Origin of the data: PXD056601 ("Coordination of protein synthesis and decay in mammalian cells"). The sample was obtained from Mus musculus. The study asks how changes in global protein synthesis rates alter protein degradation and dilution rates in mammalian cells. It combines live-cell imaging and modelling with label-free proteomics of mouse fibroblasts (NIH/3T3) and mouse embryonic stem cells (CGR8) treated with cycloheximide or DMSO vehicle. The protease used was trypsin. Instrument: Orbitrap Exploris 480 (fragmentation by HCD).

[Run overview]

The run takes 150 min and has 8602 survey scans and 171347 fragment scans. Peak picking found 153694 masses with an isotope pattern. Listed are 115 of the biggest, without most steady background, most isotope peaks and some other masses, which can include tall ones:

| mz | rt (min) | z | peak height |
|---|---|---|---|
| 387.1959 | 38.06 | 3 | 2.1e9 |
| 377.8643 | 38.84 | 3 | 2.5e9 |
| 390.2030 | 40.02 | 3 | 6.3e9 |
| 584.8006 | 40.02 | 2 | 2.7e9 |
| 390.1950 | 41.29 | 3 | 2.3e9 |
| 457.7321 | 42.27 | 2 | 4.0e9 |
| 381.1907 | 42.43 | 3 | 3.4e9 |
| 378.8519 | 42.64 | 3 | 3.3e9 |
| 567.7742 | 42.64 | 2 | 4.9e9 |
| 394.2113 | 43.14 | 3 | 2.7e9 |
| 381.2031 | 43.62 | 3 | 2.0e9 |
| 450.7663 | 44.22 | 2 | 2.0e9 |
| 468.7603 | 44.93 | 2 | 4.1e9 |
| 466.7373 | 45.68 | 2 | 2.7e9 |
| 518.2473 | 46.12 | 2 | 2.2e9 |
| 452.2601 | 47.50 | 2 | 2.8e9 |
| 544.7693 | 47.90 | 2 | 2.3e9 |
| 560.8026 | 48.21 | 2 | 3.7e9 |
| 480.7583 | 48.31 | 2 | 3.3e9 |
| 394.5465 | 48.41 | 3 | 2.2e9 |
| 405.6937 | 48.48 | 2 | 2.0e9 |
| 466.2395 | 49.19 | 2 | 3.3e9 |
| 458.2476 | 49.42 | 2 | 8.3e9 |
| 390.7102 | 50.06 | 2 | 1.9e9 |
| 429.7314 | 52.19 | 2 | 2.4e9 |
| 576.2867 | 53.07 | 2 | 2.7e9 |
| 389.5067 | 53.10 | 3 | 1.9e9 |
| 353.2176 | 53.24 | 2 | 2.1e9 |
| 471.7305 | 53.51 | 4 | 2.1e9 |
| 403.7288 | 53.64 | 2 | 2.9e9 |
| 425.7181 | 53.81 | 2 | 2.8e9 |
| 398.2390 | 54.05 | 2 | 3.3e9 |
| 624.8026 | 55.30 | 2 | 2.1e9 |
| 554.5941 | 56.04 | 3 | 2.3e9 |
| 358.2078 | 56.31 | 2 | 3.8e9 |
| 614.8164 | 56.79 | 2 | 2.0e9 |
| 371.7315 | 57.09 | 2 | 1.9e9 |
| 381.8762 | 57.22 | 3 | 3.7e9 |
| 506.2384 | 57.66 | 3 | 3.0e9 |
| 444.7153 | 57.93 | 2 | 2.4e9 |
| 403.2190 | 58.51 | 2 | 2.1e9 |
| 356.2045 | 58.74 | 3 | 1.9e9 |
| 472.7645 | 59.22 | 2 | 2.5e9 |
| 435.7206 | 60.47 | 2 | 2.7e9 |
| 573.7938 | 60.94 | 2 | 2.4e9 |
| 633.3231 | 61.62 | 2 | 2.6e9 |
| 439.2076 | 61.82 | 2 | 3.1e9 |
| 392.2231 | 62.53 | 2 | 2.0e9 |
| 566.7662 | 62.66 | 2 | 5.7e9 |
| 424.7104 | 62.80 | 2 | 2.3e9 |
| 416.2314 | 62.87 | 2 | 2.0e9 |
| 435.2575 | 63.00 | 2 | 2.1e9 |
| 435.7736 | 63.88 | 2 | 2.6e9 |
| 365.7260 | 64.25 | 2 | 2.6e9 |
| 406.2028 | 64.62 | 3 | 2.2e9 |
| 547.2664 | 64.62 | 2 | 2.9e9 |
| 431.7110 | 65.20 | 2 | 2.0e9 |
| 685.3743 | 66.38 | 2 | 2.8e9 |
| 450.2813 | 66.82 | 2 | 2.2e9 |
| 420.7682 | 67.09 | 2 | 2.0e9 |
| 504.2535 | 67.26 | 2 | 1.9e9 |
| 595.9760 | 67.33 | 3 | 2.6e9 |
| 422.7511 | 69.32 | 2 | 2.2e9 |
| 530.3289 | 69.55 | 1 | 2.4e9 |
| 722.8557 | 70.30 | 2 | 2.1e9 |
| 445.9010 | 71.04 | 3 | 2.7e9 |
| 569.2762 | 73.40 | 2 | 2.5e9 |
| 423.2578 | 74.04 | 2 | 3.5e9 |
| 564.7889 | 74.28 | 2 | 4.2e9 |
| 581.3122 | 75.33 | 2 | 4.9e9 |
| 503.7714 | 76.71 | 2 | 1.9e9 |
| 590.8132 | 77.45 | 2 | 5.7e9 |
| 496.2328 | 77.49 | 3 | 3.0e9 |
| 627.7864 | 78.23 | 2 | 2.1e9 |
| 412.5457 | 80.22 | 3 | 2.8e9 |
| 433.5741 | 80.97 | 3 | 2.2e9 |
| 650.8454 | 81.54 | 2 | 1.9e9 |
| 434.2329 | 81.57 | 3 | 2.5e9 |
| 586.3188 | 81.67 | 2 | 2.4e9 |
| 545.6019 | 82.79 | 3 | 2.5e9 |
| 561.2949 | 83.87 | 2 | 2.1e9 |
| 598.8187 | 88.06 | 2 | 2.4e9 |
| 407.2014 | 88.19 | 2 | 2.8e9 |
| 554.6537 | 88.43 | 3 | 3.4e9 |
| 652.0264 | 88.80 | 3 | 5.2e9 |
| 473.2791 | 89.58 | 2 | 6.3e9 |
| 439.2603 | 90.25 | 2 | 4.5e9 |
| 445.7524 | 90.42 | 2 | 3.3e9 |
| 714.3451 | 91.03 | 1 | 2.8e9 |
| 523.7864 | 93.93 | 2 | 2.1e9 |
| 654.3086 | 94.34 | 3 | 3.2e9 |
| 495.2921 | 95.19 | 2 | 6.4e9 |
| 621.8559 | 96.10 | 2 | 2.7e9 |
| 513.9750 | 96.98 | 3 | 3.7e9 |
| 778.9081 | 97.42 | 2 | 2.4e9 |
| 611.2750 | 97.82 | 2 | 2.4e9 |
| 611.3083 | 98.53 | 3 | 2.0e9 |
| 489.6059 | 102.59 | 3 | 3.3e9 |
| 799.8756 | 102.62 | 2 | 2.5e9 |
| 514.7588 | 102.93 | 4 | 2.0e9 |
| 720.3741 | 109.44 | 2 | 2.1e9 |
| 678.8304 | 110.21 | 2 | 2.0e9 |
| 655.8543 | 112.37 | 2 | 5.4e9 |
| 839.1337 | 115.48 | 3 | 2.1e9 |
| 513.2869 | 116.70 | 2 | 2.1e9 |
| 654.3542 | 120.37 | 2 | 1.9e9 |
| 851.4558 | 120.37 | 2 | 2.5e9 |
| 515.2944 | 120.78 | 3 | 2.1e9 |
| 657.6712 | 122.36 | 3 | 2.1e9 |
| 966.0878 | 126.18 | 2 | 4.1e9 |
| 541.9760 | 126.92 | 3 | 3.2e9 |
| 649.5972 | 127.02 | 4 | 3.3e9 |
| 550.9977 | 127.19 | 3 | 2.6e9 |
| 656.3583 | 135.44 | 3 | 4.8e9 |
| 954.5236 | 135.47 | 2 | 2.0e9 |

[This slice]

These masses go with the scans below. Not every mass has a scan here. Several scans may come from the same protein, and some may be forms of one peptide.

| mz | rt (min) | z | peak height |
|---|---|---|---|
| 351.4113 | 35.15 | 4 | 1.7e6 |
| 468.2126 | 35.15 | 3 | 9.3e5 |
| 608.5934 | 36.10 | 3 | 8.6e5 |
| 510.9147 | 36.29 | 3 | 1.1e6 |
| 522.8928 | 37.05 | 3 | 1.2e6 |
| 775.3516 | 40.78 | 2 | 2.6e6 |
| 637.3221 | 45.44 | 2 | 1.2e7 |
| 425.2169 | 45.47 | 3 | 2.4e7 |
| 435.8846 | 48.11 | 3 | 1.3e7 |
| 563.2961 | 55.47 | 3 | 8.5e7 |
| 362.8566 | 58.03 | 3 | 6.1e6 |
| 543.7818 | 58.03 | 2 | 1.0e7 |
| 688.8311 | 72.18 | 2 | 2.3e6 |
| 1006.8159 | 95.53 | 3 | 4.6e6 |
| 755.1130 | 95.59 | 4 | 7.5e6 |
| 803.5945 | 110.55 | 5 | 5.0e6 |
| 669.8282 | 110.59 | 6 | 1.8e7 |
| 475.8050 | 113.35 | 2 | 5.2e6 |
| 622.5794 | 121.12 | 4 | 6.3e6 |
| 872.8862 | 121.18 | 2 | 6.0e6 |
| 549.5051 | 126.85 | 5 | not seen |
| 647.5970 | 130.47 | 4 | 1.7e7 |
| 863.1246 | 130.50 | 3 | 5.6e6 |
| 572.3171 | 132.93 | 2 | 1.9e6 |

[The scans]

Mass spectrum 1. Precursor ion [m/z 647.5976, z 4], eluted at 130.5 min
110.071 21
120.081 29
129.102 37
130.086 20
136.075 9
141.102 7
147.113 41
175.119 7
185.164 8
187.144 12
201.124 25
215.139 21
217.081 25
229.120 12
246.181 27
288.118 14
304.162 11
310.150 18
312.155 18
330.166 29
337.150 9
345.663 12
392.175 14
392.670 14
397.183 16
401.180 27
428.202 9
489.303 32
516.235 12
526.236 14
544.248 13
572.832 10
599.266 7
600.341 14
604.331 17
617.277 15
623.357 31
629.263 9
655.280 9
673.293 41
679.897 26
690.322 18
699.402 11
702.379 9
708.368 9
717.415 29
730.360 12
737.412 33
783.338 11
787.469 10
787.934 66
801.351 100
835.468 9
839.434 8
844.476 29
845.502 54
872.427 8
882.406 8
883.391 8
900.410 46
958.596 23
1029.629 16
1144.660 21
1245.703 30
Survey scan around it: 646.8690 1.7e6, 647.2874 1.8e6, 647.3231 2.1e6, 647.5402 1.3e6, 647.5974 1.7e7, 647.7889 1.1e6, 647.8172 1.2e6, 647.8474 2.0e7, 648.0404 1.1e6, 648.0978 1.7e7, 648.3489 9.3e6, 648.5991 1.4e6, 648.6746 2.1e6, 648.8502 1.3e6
Assigned peaks:
147.113	y1
246.181	y2
489.303	y5
604.331	y6
717.415	y7
845.502	y8
958.596	y9
1029.629	y10
1144.660	y11
572.832	y11 2+
1245.703	y12
623.357	y12 2+
679.897	y13 2+
737.412	y14 2+
787.934	y15 2+
844.476	y16 2+
310.150	b3
397.183	b4
544.248	b5
673.293	b6
337.150	b6 2+
801.351	b7
401.180	b7 2+
129.102	y1-H2O
130.086	y1-NH3
699.402	y7-H2O
835.468	y16-H2O 2+
526.236	b5-H2O
655.280	b6-H2O
783.338	b7-H2O
392.175	b7-H2O 2+
392.670	b7-NH3 2+
882.406	b8-H2O
883.391	b8-NH3
187.144	int. LT-CO
201.124	int. DI-CO
215.139	int. LT
217.081	int. TD
229.120	int. DI
288.118	int. TDA
312.155	int. LTD-H2O
330.166	int. LTD
110.071	Imm-H
120.081	Imm-F
Best match: TAHSFEQVLTDITDAIKLDSGVVK (firm)

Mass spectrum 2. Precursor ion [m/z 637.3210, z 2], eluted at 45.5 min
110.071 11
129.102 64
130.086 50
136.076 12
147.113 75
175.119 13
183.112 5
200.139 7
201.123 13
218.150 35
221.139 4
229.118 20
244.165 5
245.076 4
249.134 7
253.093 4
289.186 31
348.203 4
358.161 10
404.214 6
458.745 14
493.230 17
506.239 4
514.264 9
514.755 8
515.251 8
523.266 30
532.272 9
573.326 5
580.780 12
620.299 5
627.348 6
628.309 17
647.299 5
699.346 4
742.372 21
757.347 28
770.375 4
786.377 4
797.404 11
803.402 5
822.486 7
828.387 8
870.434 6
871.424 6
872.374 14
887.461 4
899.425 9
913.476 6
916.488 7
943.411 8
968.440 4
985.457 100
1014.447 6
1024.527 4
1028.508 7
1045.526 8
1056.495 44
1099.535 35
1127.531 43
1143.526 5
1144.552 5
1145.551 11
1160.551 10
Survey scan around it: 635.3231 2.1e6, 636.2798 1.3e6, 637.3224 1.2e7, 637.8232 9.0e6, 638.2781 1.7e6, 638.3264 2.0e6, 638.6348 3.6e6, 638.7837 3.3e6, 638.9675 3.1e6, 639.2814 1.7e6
Assigned peaks:
147.113	y1
218.150	y2
289.186	y3
404.214	y4
532.272	y5
647.299	y6
803.402	y7
916.488	y8
458.745	y8 2+
1045.526	y9
523.266	y9 2+
1160.551	y10
580.780	y10 2+
229.118	b2
358.161	b3
627.348	b5
742.372	b6
870.434	b7
985.457	b8
493.230	b8 2+
1056.495	b9
1127.531	b10
129.102	y1-H2O
130.086	y1-NH3
200.139	y2-H2O
514.264	y5-H2O
515.251	y5-NH3
786.377	y7-NH3
1028.508	y9-NH3
514.755	y9-NH3 2+
1143.526	y10-NH3
201.123	a2
1099.535	a10
245.076	int. DE
Best match: LDELRDQDAAK (firm)

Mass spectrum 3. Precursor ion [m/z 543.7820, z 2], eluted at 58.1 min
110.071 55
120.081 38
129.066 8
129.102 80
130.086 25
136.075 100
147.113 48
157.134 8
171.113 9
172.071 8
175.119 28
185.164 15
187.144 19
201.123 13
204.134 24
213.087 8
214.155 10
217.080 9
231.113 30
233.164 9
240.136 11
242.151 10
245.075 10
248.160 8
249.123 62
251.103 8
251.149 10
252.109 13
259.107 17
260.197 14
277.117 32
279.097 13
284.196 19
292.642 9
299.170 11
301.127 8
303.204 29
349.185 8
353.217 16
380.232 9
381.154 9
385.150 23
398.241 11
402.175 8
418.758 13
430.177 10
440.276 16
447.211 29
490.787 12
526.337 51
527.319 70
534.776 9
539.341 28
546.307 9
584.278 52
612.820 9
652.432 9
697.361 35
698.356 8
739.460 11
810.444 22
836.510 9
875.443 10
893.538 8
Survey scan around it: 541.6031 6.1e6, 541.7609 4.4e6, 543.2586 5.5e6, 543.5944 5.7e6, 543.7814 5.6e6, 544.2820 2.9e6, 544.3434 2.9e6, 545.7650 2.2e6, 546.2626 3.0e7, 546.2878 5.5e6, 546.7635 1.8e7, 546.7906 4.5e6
Assigned peaks:
147.113	y1
204.134	y2
584.278	y5
292.642	y5 2+
697.361	y6
349.185	y6 2+
810.444	y7
277.117	b2
129.102	y1-H2O
130.086	y1-NH3
259.107	b2-H2O
249.123	a2
534.776	prec-H2O 2+
381.154	int. HNE
110.071	Imm-H
120.081	Imm-F
Best match: EFLLHNEGK (firm)

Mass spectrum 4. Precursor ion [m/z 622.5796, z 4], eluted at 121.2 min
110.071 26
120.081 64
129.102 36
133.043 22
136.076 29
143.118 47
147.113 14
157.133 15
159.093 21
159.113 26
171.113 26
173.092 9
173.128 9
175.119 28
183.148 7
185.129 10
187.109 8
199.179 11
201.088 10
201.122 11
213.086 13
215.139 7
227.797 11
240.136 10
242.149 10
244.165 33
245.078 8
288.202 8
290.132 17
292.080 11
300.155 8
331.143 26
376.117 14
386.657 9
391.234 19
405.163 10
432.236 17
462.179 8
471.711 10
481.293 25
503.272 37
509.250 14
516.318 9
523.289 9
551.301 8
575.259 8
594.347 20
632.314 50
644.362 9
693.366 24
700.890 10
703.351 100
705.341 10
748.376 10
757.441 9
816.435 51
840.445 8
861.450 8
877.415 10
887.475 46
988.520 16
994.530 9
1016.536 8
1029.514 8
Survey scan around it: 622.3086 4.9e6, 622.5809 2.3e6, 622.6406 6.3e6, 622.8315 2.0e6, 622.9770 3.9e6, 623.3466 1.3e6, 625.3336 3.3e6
Assigned peaks:
175.119	y1
523.289	y8 2+
700.890	y11 2+
757.441	y12 2+
136.076	Imm-Y
Best match: EYGPSTEPLLLLEEIEKENKR (tentative)
Likely interfering peptide: AVC[Carbamidomethyl]MLSNTTAIAEAWAR/3 at m/z 622.31, with b2 171.113, b3 331.143, y3 432.236, y4 503.272, y5 632.314, y6 703.351, y7 816.435, y8 887.475, y9 988.520

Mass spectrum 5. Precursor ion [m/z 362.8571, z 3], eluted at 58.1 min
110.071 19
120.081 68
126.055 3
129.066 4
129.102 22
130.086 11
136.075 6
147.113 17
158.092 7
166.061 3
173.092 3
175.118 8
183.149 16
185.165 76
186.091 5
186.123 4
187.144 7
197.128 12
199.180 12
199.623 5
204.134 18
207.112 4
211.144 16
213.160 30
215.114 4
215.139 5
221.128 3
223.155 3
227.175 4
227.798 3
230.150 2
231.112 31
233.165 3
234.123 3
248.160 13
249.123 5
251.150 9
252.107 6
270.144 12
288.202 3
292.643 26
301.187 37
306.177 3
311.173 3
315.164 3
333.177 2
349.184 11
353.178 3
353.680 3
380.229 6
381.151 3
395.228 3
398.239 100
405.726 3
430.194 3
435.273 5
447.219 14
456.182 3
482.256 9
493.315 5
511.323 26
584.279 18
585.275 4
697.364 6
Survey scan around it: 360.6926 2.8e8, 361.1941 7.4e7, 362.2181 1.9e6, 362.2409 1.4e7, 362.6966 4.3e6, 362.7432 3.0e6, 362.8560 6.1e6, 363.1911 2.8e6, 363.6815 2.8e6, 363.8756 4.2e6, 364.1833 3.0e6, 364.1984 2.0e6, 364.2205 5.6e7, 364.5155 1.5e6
Same neutral mass as scan 3, in a different charge state and at about the same time. Shared peaks include that scan's y1, y2, y5, y5 2+, y6 and y6 2+.
Assigned peaks:
147.113	y1
204.134	y2
333.177	y3
447.219	y4
584.279	y5
292.643	y5 2+
697.364	y6
349.184	y6 2+
405.726	y7 2+
129.102	y1-H2O
130.086	y1-NH3
186.123	y2-H2O
315.164	y3-H2O
430.194	y4-NH3
249.123	a2
381.151	int. HNE
110.071	Imm-H
120.081	Imm-F
Best match: EFLLHNEGK (firm)

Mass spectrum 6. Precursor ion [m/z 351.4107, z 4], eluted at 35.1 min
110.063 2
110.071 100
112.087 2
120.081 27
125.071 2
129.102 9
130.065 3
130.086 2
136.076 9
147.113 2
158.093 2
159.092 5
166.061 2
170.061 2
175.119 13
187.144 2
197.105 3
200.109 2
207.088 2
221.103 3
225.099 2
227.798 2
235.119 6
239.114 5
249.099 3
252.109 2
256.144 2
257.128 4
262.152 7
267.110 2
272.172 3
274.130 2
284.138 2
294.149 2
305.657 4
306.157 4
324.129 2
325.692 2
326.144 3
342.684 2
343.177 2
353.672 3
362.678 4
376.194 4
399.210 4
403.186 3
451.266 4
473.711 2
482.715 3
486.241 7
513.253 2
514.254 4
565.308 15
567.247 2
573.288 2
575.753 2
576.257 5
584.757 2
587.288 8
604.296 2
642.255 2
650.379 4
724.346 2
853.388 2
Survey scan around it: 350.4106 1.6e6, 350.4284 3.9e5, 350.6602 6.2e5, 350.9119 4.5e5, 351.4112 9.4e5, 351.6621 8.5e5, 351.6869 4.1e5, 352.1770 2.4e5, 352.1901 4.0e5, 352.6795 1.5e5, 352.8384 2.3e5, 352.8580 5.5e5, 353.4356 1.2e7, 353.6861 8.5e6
Assigned peaks:
175.119	y1
262.152	y2
399.210	y3
200.109	y3 2+
486.241	y4
587.288	y5
294.149	y5 2+
724.346	y6
362.678	y6 2+
853.388	y7
584.757	y9 2+
235.119	b2
158.093	y1-NH3
353.672	y6-H2O 2+
482.715	y8-H2O 2+
575.753	y9-H2O 2+
403.186	b3-H2O
197.105	int. SH-CO
207.088	int. SH-H2O
221.103	int. HT-H2O
225.099	int. SH
239.114	int. HT
249.099	int. EH-H2O
256.144	int. PW-CO
267.110	int. EH
284.138	int. PW
326.144	int. HTS
110.071	Imm-H
112.087	Imm-R-NH3
159.092	Imm-W
Best match: HPWEEHTSHSR (firm)

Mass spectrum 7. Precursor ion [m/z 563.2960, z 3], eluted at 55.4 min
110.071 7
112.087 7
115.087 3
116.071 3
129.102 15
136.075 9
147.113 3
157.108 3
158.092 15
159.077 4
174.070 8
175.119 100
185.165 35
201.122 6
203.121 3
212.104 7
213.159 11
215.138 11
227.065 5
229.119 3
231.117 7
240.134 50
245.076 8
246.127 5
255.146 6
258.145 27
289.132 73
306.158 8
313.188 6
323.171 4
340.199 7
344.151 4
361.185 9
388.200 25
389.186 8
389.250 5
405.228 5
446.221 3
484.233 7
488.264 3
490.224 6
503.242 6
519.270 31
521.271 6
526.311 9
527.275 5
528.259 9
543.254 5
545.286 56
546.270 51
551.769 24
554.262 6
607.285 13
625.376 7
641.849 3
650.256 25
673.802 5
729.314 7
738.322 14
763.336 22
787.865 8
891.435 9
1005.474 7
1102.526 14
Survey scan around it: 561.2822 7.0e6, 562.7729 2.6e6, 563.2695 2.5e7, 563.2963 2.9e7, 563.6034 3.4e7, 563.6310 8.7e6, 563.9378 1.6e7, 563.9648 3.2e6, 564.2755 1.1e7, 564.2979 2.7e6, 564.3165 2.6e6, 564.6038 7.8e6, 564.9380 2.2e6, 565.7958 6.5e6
Assigned peaks:
175.119	y1
389.250	y3
526.311	y4
625.376	y5
313.188	y5 2+
641.849	y11 2+
157.108	y1-H2O
158.092	y1-NH3
255.146	y4-NH3 2+
215.138	a2
110.071	Imm-H
112.087	Imm-R-NH3
136.075	Imm-Y
Best match: EIYKDANTQVHTLR (good)
Likely interfering peptide: IVEDEPNKIC[Carbamidomethyl]EADR/3 at m/z 563.27, with b2 213.159, y3 361.185, y4 490.224, y5 650.256, y6 763.336, y7 891.435, y8 1005.474, y9 1102.526

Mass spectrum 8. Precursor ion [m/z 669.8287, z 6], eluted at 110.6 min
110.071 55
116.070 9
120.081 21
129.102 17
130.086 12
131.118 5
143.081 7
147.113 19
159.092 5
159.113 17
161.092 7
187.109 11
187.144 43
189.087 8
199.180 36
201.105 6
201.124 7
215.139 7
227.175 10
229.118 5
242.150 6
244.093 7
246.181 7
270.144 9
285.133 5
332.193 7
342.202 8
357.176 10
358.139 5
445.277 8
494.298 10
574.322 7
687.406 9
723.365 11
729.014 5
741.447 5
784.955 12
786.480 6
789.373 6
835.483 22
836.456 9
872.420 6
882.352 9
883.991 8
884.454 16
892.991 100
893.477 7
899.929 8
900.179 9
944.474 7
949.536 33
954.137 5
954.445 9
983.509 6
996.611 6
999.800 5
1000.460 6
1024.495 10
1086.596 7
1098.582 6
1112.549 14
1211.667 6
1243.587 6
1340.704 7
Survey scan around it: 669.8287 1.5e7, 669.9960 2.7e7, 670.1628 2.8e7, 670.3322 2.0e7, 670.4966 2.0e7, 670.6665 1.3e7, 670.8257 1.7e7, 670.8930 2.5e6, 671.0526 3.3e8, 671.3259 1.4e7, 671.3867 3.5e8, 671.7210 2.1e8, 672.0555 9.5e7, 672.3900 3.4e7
Assigned peaks:
147.113	y1
246.181	y2
494.298	y4
723.365	y6
836.456	y7
949.536	y8
1086.596	y9
944.474	y16 2+
1024.495	y17 2+
729.014	y18 3+
999.800	y25 3+
187.109	b2
129.102	y1-H2O
130.086	y1-NH3
270.144	b3-H2O
159.113	a2
342.202	int. DLL
357.176	int. LQD
110.071	Imm-H
120.081	Imm-F
Best match: VSTLQDLLFHSDC[Carbamidomethyl]VTLHC[Carbamidomethyl]GLNEHNHHLINDFTVK (good)

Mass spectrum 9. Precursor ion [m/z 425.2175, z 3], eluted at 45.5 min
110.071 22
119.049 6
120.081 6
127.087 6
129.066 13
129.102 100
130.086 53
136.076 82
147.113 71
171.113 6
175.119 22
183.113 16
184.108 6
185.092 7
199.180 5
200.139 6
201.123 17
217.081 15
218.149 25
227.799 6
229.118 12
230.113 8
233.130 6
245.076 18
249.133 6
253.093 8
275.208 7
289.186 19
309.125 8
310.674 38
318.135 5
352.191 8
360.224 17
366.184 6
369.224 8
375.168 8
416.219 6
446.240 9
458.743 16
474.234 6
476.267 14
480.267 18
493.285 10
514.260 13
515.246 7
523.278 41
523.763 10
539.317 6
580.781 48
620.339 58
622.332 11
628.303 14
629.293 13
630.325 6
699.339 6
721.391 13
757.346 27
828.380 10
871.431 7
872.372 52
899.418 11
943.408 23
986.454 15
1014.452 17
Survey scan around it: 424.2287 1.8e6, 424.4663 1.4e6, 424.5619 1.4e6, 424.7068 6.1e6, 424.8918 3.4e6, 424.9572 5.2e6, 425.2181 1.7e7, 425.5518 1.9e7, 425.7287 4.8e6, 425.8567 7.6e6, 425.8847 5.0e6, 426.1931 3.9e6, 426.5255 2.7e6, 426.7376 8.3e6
Same neutral mass as scan 2, at another charge and at about the same time. Recurring here: scan 2's b2, y1, y2, y3, y8 2+ and y10 2+.
Assigned peaks:
147.113	y1
218.149	y2
289.186	y3
458.743	y8 2+
580.781	y10 2+
229.118	b2
129.102	y1-H2O
130.086	y1-NH3
200.139	y2-H2O
514.260	y5-H2O
515.246	y5-NH3
629.293	y6-H2O
201.123	a2
Best match: LDELRDQDAAK (firm)
Likely interfering peptide: GATPYGGVK/2 at m/z 425.23, with b2 129.066, b3 230.113, y4 360.224, y6 620.339, y7 721.391

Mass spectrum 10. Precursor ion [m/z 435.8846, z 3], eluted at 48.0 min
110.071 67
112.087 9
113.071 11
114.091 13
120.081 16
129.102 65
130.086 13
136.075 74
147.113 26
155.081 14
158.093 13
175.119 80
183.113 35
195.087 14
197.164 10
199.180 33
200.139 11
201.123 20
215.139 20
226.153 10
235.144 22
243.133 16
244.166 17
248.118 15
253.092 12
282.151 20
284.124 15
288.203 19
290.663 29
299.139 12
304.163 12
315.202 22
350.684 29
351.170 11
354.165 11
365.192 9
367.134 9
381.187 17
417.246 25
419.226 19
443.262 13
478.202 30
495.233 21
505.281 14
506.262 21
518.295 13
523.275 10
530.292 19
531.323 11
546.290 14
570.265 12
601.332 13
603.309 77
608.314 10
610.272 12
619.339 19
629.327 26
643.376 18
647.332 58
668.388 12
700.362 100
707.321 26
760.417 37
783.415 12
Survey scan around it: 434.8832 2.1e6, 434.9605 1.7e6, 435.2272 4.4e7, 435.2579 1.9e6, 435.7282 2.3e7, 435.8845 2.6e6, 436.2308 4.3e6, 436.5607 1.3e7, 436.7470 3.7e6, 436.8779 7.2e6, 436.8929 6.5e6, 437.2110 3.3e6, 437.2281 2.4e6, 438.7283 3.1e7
Assigned peaks:
175.119	y1
304.163	y2
417.246	y3
603.309	y5
700.362	y6
350.684	y6 2+
158.093	y1-NH3
284.124	int. EGP
112.087	Imm-R-NH3
136.075	Imm-Y
Best match: KYQEGPDAIER (firm)

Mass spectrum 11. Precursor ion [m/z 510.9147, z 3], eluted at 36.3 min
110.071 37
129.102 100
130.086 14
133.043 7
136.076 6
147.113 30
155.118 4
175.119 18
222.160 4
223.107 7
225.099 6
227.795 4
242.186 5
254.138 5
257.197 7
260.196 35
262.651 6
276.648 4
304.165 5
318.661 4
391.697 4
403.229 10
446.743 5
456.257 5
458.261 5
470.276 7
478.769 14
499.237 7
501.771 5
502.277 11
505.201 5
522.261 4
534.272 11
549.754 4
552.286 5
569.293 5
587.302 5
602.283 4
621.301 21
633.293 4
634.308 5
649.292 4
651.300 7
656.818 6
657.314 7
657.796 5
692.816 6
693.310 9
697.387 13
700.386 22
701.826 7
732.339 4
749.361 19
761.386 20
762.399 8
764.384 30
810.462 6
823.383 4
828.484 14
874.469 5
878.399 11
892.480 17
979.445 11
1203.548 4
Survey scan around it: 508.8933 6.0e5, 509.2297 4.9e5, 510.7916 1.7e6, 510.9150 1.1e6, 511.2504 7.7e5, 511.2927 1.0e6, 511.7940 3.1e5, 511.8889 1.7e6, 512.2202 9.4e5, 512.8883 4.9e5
Assigned peaks:
175.119	y1
304.165	y2
403.229	y3
534.272	y4
621.301	y5
749.361	y6
878.399	y7
979.445	y8
1203.548	y10
602.283	y10 2+
701.826	y12 2+
552.286	b5
276.648	b5 2+
391.697	b7 2+
499.237	b9 2+
732.339	y6-NH3
549.754	y9-H2O 2+
657.796	y11-NH3 2+
692.816	y12-H2O 2+
693.310	y12-NH3 2+
318.661	b6-NH3 2+
110.071	Imm-H
Best match: KAQSHTEQSMVER (firm)
Likely interfering peptide: KKLEM[Oxidation]DLK/2 at m/z 510.79, with y1 147.113, b2 257.197, y2 260.196, y4 522.261, y5 651.300, b6 761.386, y6 764.384, b7 874.469, y7 892.480

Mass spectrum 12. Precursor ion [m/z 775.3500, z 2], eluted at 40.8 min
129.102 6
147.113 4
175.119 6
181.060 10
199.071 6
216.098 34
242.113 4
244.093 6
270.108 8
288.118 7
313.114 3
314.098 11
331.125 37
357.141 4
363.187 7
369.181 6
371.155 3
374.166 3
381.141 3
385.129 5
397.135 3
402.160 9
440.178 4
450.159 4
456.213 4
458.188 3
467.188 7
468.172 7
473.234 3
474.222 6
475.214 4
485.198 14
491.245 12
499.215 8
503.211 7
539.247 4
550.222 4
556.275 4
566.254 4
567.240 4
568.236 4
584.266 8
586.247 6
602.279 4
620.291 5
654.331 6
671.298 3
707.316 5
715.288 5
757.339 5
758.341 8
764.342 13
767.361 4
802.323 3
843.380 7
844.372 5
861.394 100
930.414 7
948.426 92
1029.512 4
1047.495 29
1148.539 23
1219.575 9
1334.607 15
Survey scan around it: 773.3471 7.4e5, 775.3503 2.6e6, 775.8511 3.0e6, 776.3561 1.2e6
Assigned peaks:
147.113	y1
363.187	y3
491.245	y4
620.291	y5
707.316	y6
764.342	y7
861.394	y8
948.426	y9
1047.495	y10
1148.539	y11
1219.575	y12
1334.607	y13
216.098	b2
331.125	b3
402.160	b4
503.211	b5
602.279	b6
843.380	b9
930.414	b10
129.102	y1-H2O
473.234	y4-H2O
474.222	y4-NH3
844.372	y8-NH3
199.071	b2-NH3
313.114	b3-H2O
314.098	b3-NH3
485.198	b5-H2O
584.266	b6-H2O
671.298	b7-H2O
374.166	a4
475.214	a5
242.113	int. SPG
244.093	int. QD
270.108	int. DAT-H2O
288.118	int. DAT
371.155	int. PGSE
499.215	int. PGSEQ
586.247	int. PGSEQS
Best match: SQDATVSPGSEQSEK (firm)

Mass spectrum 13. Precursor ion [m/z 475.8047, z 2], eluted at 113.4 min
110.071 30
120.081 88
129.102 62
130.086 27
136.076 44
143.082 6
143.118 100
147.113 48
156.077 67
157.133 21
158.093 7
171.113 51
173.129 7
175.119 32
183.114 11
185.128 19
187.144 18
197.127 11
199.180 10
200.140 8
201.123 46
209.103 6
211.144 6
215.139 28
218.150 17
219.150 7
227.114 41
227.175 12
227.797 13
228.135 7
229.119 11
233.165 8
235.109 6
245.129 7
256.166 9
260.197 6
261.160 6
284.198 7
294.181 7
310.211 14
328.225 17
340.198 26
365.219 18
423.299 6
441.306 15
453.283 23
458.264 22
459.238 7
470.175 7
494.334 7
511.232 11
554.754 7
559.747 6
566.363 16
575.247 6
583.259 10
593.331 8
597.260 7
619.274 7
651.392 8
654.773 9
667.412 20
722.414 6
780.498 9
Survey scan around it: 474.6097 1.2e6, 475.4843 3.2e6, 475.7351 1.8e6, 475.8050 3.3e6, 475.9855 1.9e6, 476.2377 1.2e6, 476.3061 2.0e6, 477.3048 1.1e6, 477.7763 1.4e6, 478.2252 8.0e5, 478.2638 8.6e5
Assigned peaks:
156.077	y1
227.114	y2
340.198	y3
453.283	y4
566.363	y5
667.412	y6
780.498	y7
171.113	b2
284.198	b3
209.103	y2-H2O
143.118	a2
310.211	int. LTI-H2O
328.225	int. LTI
441.306	int. LTIL
110.071	Imm-H
Best match: AVLTILLAH (firm)

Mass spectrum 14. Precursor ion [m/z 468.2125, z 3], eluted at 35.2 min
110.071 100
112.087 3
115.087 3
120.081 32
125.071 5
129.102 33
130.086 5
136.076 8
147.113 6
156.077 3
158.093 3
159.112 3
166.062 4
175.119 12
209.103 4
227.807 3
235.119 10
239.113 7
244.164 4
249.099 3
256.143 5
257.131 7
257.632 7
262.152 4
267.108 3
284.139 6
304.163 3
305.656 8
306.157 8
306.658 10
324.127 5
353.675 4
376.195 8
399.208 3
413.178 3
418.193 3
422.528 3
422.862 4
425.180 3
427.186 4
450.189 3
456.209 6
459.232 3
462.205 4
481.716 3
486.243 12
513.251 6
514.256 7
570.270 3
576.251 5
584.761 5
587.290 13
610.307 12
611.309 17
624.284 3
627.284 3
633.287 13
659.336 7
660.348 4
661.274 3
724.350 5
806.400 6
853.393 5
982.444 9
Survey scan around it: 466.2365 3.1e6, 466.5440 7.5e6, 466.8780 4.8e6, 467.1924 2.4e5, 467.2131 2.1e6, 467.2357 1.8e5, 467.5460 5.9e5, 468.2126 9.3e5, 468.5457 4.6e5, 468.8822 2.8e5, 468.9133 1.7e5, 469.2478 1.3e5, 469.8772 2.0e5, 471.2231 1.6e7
Same neutral mass as scan 6, in a different charge state and at about the same time. Recurring here: scan 6's y1, y2, y3, y4, y5, y6, y7 and y9 2+.
Assigned peaks:
175.119	y1
262.152	y2
399.208	y3
486.243	y4
587.290	y5
724.350	y6
853.393	y7
982.444	y8
584.761	y9 2+
633.287	y10 2+
422.528	y10 3+
235.119	b2
158.093	y1-NH3
570.270	y5-NH3
353.675	y6-H2O 2+
418.193	y7-H2O 2+
576.251	y9-NH3 2+
624.284	y10-H2O 2+
661.274	b5-H2O
450.189	b7-H2O 2+
462.205	prec-H2O 3+
239.113	int. HT
249.099	int. EH-H2O
256.143	int. PW-CO
267.108	int. EH
284.139	int. PW
413.178	int. TSHS
110.071	Imm-H
112.087	Imm-R-NH3
Best match: HPWEEHTSHSR (firm)

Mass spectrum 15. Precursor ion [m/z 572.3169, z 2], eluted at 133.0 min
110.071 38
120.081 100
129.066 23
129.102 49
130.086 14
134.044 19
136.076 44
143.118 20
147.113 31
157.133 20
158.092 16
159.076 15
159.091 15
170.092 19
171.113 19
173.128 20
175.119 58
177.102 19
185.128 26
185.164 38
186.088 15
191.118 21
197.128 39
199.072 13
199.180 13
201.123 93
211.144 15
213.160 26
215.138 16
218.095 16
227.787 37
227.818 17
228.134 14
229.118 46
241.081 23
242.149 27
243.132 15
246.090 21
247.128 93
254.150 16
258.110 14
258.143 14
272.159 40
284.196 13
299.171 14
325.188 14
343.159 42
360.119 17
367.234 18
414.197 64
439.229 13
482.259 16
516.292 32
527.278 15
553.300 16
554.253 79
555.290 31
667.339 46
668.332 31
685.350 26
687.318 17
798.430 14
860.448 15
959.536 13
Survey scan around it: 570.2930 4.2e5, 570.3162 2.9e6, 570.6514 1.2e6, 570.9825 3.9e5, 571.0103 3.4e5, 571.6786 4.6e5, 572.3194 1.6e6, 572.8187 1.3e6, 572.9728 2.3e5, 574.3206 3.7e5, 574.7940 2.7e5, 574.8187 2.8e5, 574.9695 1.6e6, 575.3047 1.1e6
Assigned peaks:
134.044	y1
247.128	y2
229.118	b2
343.159	b3
414.197	b4
527.278	b5
685.350	b7
798.430	b8
667.339	b7-H2O
201.123	a2
254.150	int. ALS-H2O
272.159	int. ALS
284.196	int. ALV
299.171	int. LNA
Best match: DLNALSALVLD (firm)

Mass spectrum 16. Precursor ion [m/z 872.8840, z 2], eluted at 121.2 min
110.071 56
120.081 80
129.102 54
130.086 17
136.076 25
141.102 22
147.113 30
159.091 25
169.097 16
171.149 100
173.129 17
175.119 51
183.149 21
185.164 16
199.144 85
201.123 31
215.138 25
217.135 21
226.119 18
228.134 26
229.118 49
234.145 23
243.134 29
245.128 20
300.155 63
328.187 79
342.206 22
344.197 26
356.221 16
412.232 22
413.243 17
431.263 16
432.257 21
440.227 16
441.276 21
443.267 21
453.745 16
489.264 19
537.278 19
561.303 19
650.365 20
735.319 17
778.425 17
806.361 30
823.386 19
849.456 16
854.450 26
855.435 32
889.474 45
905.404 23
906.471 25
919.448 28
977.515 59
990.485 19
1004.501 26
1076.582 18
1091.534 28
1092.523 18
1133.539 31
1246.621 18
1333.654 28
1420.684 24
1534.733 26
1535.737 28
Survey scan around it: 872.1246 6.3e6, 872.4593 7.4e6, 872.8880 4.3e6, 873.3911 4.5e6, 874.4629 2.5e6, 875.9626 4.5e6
Assigned peaks:
147.113	y1
234.145	y2
169.097	b2
129.102	y1-H2O
130.086	y1-NH3
141.102	a2
228.134	a3
120.081	Imm-F
Best match: APSSDEEC[Carbamidomethyl]FFDLLSK (tentative)
Likely interfering peptide: VVELLADIVQNSSLEDSQIEKER/3 at m/z 872.12, with y1 175.119, b2 199.144, b3 328.187, y3 432.257, y4 561.303, y7 889.474, y8 1004.501, y9 1133.539, y10 1246.621, y11 1333.654, y12 1420.684, y13 1534.733

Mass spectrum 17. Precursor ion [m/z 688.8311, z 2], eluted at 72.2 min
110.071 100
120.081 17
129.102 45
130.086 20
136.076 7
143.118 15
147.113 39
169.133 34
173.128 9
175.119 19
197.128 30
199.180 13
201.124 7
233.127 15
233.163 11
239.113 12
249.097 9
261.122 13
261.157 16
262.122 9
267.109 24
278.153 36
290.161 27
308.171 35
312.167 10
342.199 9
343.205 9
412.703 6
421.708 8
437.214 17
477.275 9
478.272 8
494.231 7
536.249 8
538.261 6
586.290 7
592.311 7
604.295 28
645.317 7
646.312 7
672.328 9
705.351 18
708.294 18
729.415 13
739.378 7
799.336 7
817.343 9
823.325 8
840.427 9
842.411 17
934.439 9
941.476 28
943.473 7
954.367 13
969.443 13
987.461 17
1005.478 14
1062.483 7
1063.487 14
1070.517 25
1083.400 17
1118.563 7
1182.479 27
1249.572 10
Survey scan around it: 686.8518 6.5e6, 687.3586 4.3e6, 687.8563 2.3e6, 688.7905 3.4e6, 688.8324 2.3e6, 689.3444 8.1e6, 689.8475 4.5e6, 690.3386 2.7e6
Assigned peaks: -
Best match: not identified

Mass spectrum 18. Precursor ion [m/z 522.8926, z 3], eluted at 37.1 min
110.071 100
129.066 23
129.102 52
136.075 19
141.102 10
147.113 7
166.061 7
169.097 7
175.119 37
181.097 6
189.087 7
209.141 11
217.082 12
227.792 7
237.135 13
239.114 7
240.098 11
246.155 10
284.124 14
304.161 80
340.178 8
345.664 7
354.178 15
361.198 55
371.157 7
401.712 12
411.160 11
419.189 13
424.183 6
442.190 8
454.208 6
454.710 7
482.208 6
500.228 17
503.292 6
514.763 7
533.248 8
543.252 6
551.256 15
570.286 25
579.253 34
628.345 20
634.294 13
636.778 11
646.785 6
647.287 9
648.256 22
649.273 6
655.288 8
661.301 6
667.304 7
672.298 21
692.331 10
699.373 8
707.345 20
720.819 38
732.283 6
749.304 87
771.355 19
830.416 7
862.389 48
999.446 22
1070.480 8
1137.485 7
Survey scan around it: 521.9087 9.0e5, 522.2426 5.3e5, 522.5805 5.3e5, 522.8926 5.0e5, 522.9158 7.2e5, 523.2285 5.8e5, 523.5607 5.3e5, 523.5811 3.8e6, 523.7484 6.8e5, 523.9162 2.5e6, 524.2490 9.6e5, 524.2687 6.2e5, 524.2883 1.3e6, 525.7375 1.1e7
Assigned peaks:
175.119	y1
361.198	y2
533.248	y4
634.294	y5
771.355	y6
454.710	y7 2+
655.288	y11 2+
240.098	b2-H2O
411.160	b4-H2O
110.071	Imm-H
Best match: EQNGETHHTGDWR (firm)
Likely interfering peptide: KPADSAHITNDDER/3 at m/z 523.58, with y2 304.161, y3 419.189, b6 570.286, y5 648.256, b7 707.345, y6 749.304, y7 862.389, y8 999.446, y9 1070.480

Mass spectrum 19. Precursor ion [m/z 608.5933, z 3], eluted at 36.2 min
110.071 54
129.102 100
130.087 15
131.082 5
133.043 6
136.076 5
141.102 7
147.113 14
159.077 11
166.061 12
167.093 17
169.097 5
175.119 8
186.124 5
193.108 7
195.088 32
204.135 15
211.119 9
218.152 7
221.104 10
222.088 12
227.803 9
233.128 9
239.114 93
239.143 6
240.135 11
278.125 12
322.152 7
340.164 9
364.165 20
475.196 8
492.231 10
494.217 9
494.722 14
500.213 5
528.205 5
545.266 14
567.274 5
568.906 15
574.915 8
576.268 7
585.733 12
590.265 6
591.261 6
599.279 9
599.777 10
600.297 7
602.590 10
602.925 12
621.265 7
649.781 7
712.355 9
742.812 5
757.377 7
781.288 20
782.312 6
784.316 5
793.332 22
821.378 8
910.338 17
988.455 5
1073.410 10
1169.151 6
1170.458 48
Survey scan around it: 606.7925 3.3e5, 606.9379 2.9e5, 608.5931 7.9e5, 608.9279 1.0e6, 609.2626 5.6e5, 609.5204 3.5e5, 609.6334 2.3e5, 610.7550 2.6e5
Assigned peaks:
147.113	y1
204.135	y2
364.165	y3
492.231	y4
621.265	y5
781.288	y6
910.338	y7
1073.410	y8
1170.458	y9
585.733	y9 2+
649.781	y10 2+
742.812	y12 2+
793.332	y13 2+
574.915	y14 3+
239.114	b2
340.164	b3
129.102	y1-H2O
130.087	y1-NH3
186.124	y2-H2O
475.196	y4-NH3
528.205	y8-H2O 2+
221.104	b2-H2O
322.152	b3-H2O
211.119	a2
602.590	prec-H2O 3+
602.925	prec-NH3 3+
131.082	int. TG-CO
159.077	int. TG
110.071	Imm-H
133.043	Imm-C(cam)
136.076	Imm-Y
Best match: THTGEKPYEC[Carbamidomethyl]EQC[Carbamidomethyl]GK (firm)

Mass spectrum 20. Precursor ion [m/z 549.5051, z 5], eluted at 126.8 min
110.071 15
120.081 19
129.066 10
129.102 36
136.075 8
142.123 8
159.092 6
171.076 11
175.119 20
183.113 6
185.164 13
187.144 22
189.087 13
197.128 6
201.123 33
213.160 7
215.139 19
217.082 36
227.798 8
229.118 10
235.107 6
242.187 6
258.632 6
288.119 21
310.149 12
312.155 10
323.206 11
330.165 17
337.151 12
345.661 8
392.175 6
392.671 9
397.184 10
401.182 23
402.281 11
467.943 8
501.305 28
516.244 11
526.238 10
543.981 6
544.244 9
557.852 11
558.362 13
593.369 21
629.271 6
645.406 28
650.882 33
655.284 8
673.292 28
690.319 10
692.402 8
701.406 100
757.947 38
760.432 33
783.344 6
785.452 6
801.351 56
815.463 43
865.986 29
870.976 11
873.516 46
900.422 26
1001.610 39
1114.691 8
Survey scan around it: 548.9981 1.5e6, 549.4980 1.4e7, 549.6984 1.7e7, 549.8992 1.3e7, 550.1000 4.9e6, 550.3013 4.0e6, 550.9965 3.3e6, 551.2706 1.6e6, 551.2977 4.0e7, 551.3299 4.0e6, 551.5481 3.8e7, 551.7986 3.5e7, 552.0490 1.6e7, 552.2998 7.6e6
Against scan 1, this peptide measures about 156.13 Da heavier. Shared peaks include that scan's b3, b4, b6, b6 2+, b7 and b7 2+. Shifted by that mass, divided by the ion's charge: scan 1's y8 to 1001.610 (y9 here), y11 2+ to 650.882 (y12 2+ here), y12 2+ to 701.406 (y13 2+ here), y13 2+ to 757.947 (y14 2+ here), y14 2+ to 815.463 (y15 2+ here).
Assigned peaks:
175.119	y1
402.281	y3
645.406	y6
323.206	y6 2+
760.432	y7
873.516	y8
1001.610	y9
501.305	y9 2+
1114.691	y10
557.852	y10 2+
593.369	y11 2+
650.882	y12 2+
701.406	y13 2+
467.943	y13 3+
757.947	y14 2+
815.463	y15 2+
543.981	y15 3+
865.986	y16 2+
310.149	b3
397.184	b4
673.292	b6
337.151	b6 2+
801.351	b7
401.182	b7 2+
900.422	b8
692.402	y13-H2O 2+
526.238	b5-H2O
655.284	b6-H2O
783.344	b7-H2O
392.175	b7-H2O 2+
392.671	b7-NH3 2+
185.164	int. VL-CO
187.144	int. LT-CO
189.087	int. TD-CO
197.128	int. LT-H2O
201.123	int. DI-CO
213.160	int. VL
215.139	int. LT
217.082	int. TD
229.118	int. DI
235.107	int. SF
242.187	int. IK
288.119	int. TDA
312.155	int. LTD-H2O
330.165	int. LTD
110.071	Imm-H
120.081	Imm-F
Best match: TAHSFEQVLTDITDAIKLDSGVVKR (good)

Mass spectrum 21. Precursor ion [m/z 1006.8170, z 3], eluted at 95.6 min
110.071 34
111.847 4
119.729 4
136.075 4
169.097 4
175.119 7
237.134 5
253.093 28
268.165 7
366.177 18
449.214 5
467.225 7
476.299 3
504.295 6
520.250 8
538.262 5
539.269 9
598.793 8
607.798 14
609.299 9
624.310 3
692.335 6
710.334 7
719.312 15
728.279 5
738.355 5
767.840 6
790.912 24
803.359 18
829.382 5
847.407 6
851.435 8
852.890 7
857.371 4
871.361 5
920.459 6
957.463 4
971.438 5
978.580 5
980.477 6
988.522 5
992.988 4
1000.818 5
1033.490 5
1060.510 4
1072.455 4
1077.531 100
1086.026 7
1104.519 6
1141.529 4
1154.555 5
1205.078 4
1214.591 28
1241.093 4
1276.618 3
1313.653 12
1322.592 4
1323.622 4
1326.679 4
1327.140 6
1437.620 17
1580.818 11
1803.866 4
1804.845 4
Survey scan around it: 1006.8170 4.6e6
Assigned peaks:
175.119	y1
624.310	y6
738.355	y7
851.435	y8
980.477	y9
1077.531	y10
539.269	y10 2+
1214.591	y11
607.798	y11 2+
1313.653	y12
1580.818	y15
790.912	y15 2+
957.463	y18 2+
992.988	y19 2+
1086.026	y20 2+
1154.555	y21 2+
1205.078	y22 2+
253.093	b2
366.177	b3
467.225	b4
538.262	b5
609.299	b6
847.407	b8
1033.490	b9
1104.519	b10
1322.592	b12
1437.620	b13
719.312	b13 2+
767.840	b14 2+
803.359	b15 2+
852.890	b16 2+
1060.510	y10-NH3
598.793	y11-H2O 2+
449.214	b4-H2O
520.250	b5-H2O
692.335	b7-H2O
169.097	int. PA
237.134	int. VH
268.165	int. PAV
504.295	int. PAVVH
110.071	Imm-H
136.075	Imm-Y
Best match: DHLTAATHWASMDPAVVHPELNGAAYSR isolated at M+1 (firm)

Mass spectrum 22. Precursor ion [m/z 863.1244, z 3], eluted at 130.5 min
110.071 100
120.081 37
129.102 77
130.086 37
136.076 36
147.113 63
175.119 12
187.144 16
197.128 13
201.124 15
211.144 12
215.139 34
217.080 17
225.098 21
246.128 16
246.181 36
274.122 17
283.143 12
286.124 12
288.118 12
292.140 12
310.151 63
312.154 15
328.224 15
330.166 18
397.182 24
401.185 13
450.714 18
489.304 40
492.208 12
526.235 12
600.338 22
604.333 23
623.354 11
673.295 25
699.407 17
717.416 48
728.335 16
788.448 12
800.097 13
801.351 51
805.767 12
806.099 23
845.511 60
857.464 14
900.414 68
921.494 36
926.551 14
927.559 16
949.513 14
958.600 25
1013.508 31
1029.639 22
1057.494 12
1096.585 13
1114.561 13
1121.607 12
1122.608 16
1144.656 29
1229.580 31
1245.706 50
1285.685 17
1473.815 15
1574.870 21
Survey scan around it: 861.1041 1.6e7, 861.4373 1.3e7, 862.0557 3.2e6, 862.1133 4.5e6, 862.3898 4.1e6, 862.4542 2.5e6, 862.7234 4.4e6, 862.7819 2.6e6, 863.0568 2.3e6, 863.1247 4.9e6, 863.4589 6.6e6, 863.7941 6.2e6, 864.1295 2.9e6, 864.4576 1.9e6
Same neutral mass as scan 1, in a different charge state and at about the same time. Recurring here: scan 1's y6, y7, y8, y9, y10, y11, y12 and y12 2+.
Assigned peaks:
147.113	y1
246.181	y2
489.304	y5
604.333	y6
717.416	y7
845.511	y8
958.600	y9
1029.639	y10
1144.656	y11
1245.706	y12
623.354	y12 2+
1473.815	y14
1574.870	y15
805.767	y22 3+
310.151	b3
397.182	b4
673.295	b6
801.351	b7
401.185	b7 2+
900.414	b8
450.714	b8 2+
1013.508	b9
1114.561	b10
1229.580	b11
129.102	y1-H2O
130.086	y1-NH3
328.224	y3-NH3
699.407	y7-H2O
949.513	y18-NH3 2+
292.140	b3-H2O
526.235	b5-H2O
857.464	prec-NH3 3+
187.144	int. LT-CO
197.128	int. LT-H2O
215.139	int. LT
217.080	int. TD
225.098	int. HS
288.118	int. TDA
312.154	int. LTD-H2O
330.166	int. LTD
492.208	int. SFEQ
110.071	Imm-H
120.081	Imm-F
806.099	y22 3+ M+1
Best match: TAHSFEQVLTDITDAIKLDSGVVK (firm)

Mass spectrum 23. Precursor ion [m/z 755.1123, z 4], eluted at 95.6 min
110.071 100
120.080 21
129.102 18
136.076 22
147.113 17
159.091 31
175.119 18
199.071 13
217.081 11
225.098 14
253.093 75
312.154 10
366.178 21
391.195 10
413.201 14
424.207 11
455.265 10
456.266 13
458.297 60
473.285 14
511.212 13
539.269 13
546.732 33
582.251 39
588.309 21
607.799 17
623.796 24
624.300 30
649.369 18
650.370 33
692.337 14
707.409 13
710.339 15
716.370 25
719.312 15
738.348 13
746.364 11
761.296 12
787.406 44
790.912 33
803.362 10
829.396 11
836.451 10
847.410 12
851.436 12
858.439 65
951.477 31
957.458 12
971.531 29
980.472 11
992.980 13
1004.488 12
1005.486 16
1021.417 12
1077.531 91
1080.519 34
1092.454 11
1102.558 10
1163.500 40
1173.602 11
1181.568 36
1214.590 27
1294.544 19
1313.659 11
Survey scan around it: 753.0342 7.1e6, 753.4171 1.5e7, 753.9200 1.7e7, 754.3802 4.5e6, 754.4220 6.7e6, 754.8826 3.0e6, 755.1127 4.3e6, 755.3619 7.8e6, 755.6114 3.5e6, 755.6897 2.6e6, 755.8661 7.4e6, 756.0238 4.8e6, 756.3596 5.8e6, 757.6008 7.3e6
Assigned peaks:
175.119	y1
738.348	y7
851.436	y8
980.472	y9
1077.531	y10
539.269	y10 2+
1214.590	y11
607.799	y11 2+
1313.659	y12
790.912	y15 2+
957.458	y18 2+
992.980	y19 2+
253.093	b2
366.178	b3
710.339	b7
847.410	b8
424.207	b8 2+
719.312	b13 2+
803.362	b15 2+
692.337	b7-H2O
829.396	b8-H2O
225.098	a2
110.071	Imm-H
136.076	Imm-Y
159.091	Imm-W
Best match: DHLTAATHWASMDPAVVHPELNGAAYSR (firm)
Likely interfering peptide: ADRDESSPYAAMLAAQDVAQR/3 at m/z 755.69, with y4 473.285, y5 588.309, y6 716.370, y7 787.406, y8 858.439, y9 971.531, b9 1021.417, b10 1092.454, b11 1163.500, y11 1173.602, b12 1294.544

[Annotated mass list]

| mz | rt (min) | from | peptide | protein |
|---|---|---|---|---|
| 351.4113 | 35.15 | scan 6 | HPWEEHTSHSR | Rbm12b1 (or a close relative) |
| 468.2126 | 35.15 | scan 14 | HPWEEHTSHSR | Rbm12b1 (or a close relative) |
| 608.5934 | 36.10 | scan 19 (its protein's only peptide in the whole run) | THTGEKPYEC[Carbamidomethyl]EQC[Carbamidomethyl]GK | Znf431 (or a close relative) (rests on one peptide) |
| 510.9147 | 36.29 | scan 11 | KAQSHTEQSMVER | N4bp1 |
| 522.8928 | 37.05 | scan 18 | EQNGETHHTGDWR | Gpsm1 |
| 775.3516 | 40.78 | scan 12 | SQDATVSPGSEQSEK | Zc3hc1 |
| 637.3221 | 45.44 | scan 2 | LDELRDQDAAK | Surf6 |
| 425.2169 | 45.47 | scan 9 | LDELRDQDAAK | Surf6 |
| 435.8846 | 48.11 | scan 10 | KYQEGPDAIER | Gpsm1 |
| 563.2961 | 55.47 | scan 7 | EIYKDANTQVHTLR | Fmnl2 |
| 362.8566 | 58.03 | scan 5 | EFLLHNEGK | Fmnl2 |
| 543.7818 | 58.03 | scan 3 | EFLLHNEGK | Fmnl2 |
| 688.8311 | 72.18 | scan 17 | unassigned | - |
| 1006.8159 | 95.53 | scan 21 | DHLTAATHWASMDPAVVHPELNGAAYSR isolated at M+1 | Ctbp1 |
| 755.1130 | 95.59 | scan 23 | DHLTAATHWASMDPAVVHPELNGAAYSR | Ctbp1 |
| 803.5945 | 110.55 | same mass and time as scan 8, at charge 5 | VSTLQDLLFHSDC[Carbamidomethyl]VTLHC[Carbamidomethyl]GLNEHNHHLINDFTVK | Ctbp1 |
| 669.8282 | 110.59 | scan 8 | VSTLQDLLFHSDC[Carbamidomethyl]VTLHC[Carbamidomethyl]GLNEHNHHLINDFTVK | Ctbp1 |
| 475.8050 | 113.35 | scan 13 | AVLTILLAH | Zc3hc1 |
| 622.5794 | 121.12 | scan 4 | EYGPSTEPLLLLEEIEKENKR (uncertain) | N4bp1, if the peptide is right |
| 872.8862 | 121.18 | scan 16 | APSSDEEC[Carbamidomethyl]FFDLLSK (uncertain) | Gpsm1, if the peptide is right |
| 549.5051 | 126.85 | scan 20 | TAHSFEQVLTDITDAIKLDSGVVKR | Dclk1 |
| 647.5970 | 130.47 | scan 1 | TAHSFEQVLTDITDAIKLDSGVVK | Dclk1 |
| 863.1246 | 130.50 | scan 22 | TAHSFEQVLTDITDAIKLDSGVVK | Dclk1 |
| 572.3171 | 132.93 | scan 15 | DLNALSALVLD | N4bp1 |

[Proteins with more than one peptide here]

- Scans 1, 20 and 22: 2 peptides of Serine/threonine-protein kinase DCLK1 (Dclk1, Q9JLM8). These scans cover residues 209-233 of its 756 residues.
- Scans 3, 5 and 7: 2 peptides of Formin-like protein 2 (Fmnl2, A2APV2). These scans cover residues 439-452 and 927-935 of its 1086 residues.
- Scans 8, 21 and 23: 2 peptides of C-terminal-binding protein 1 (Ctbp1, O88712). These scans cover residues 220-253 and 354-381 of its 441 residues.
- Scans 10 and 18: 2 peptides of G-protein-signaling modulator 1 (Gpsm1, Q6IR34). These scans cover residues 424-436 and 451-461 of its 673 residues. Scan 16 may belong here too.
- Scans 11 and 15: 2 peptides of NEDD4-binding protein 1 (N4bp1, Q6A037). These scans cover residues 428-440 and 883-893 of its 893 residues. Scan 4 may belong here too.
- Scans 12 and 13: 2 peptides of Zinc finger C3HC-type protein 1 (Zc3hc1, Q80YV2). These scans cover residues 328-342 and 459-467 of its 501 residues.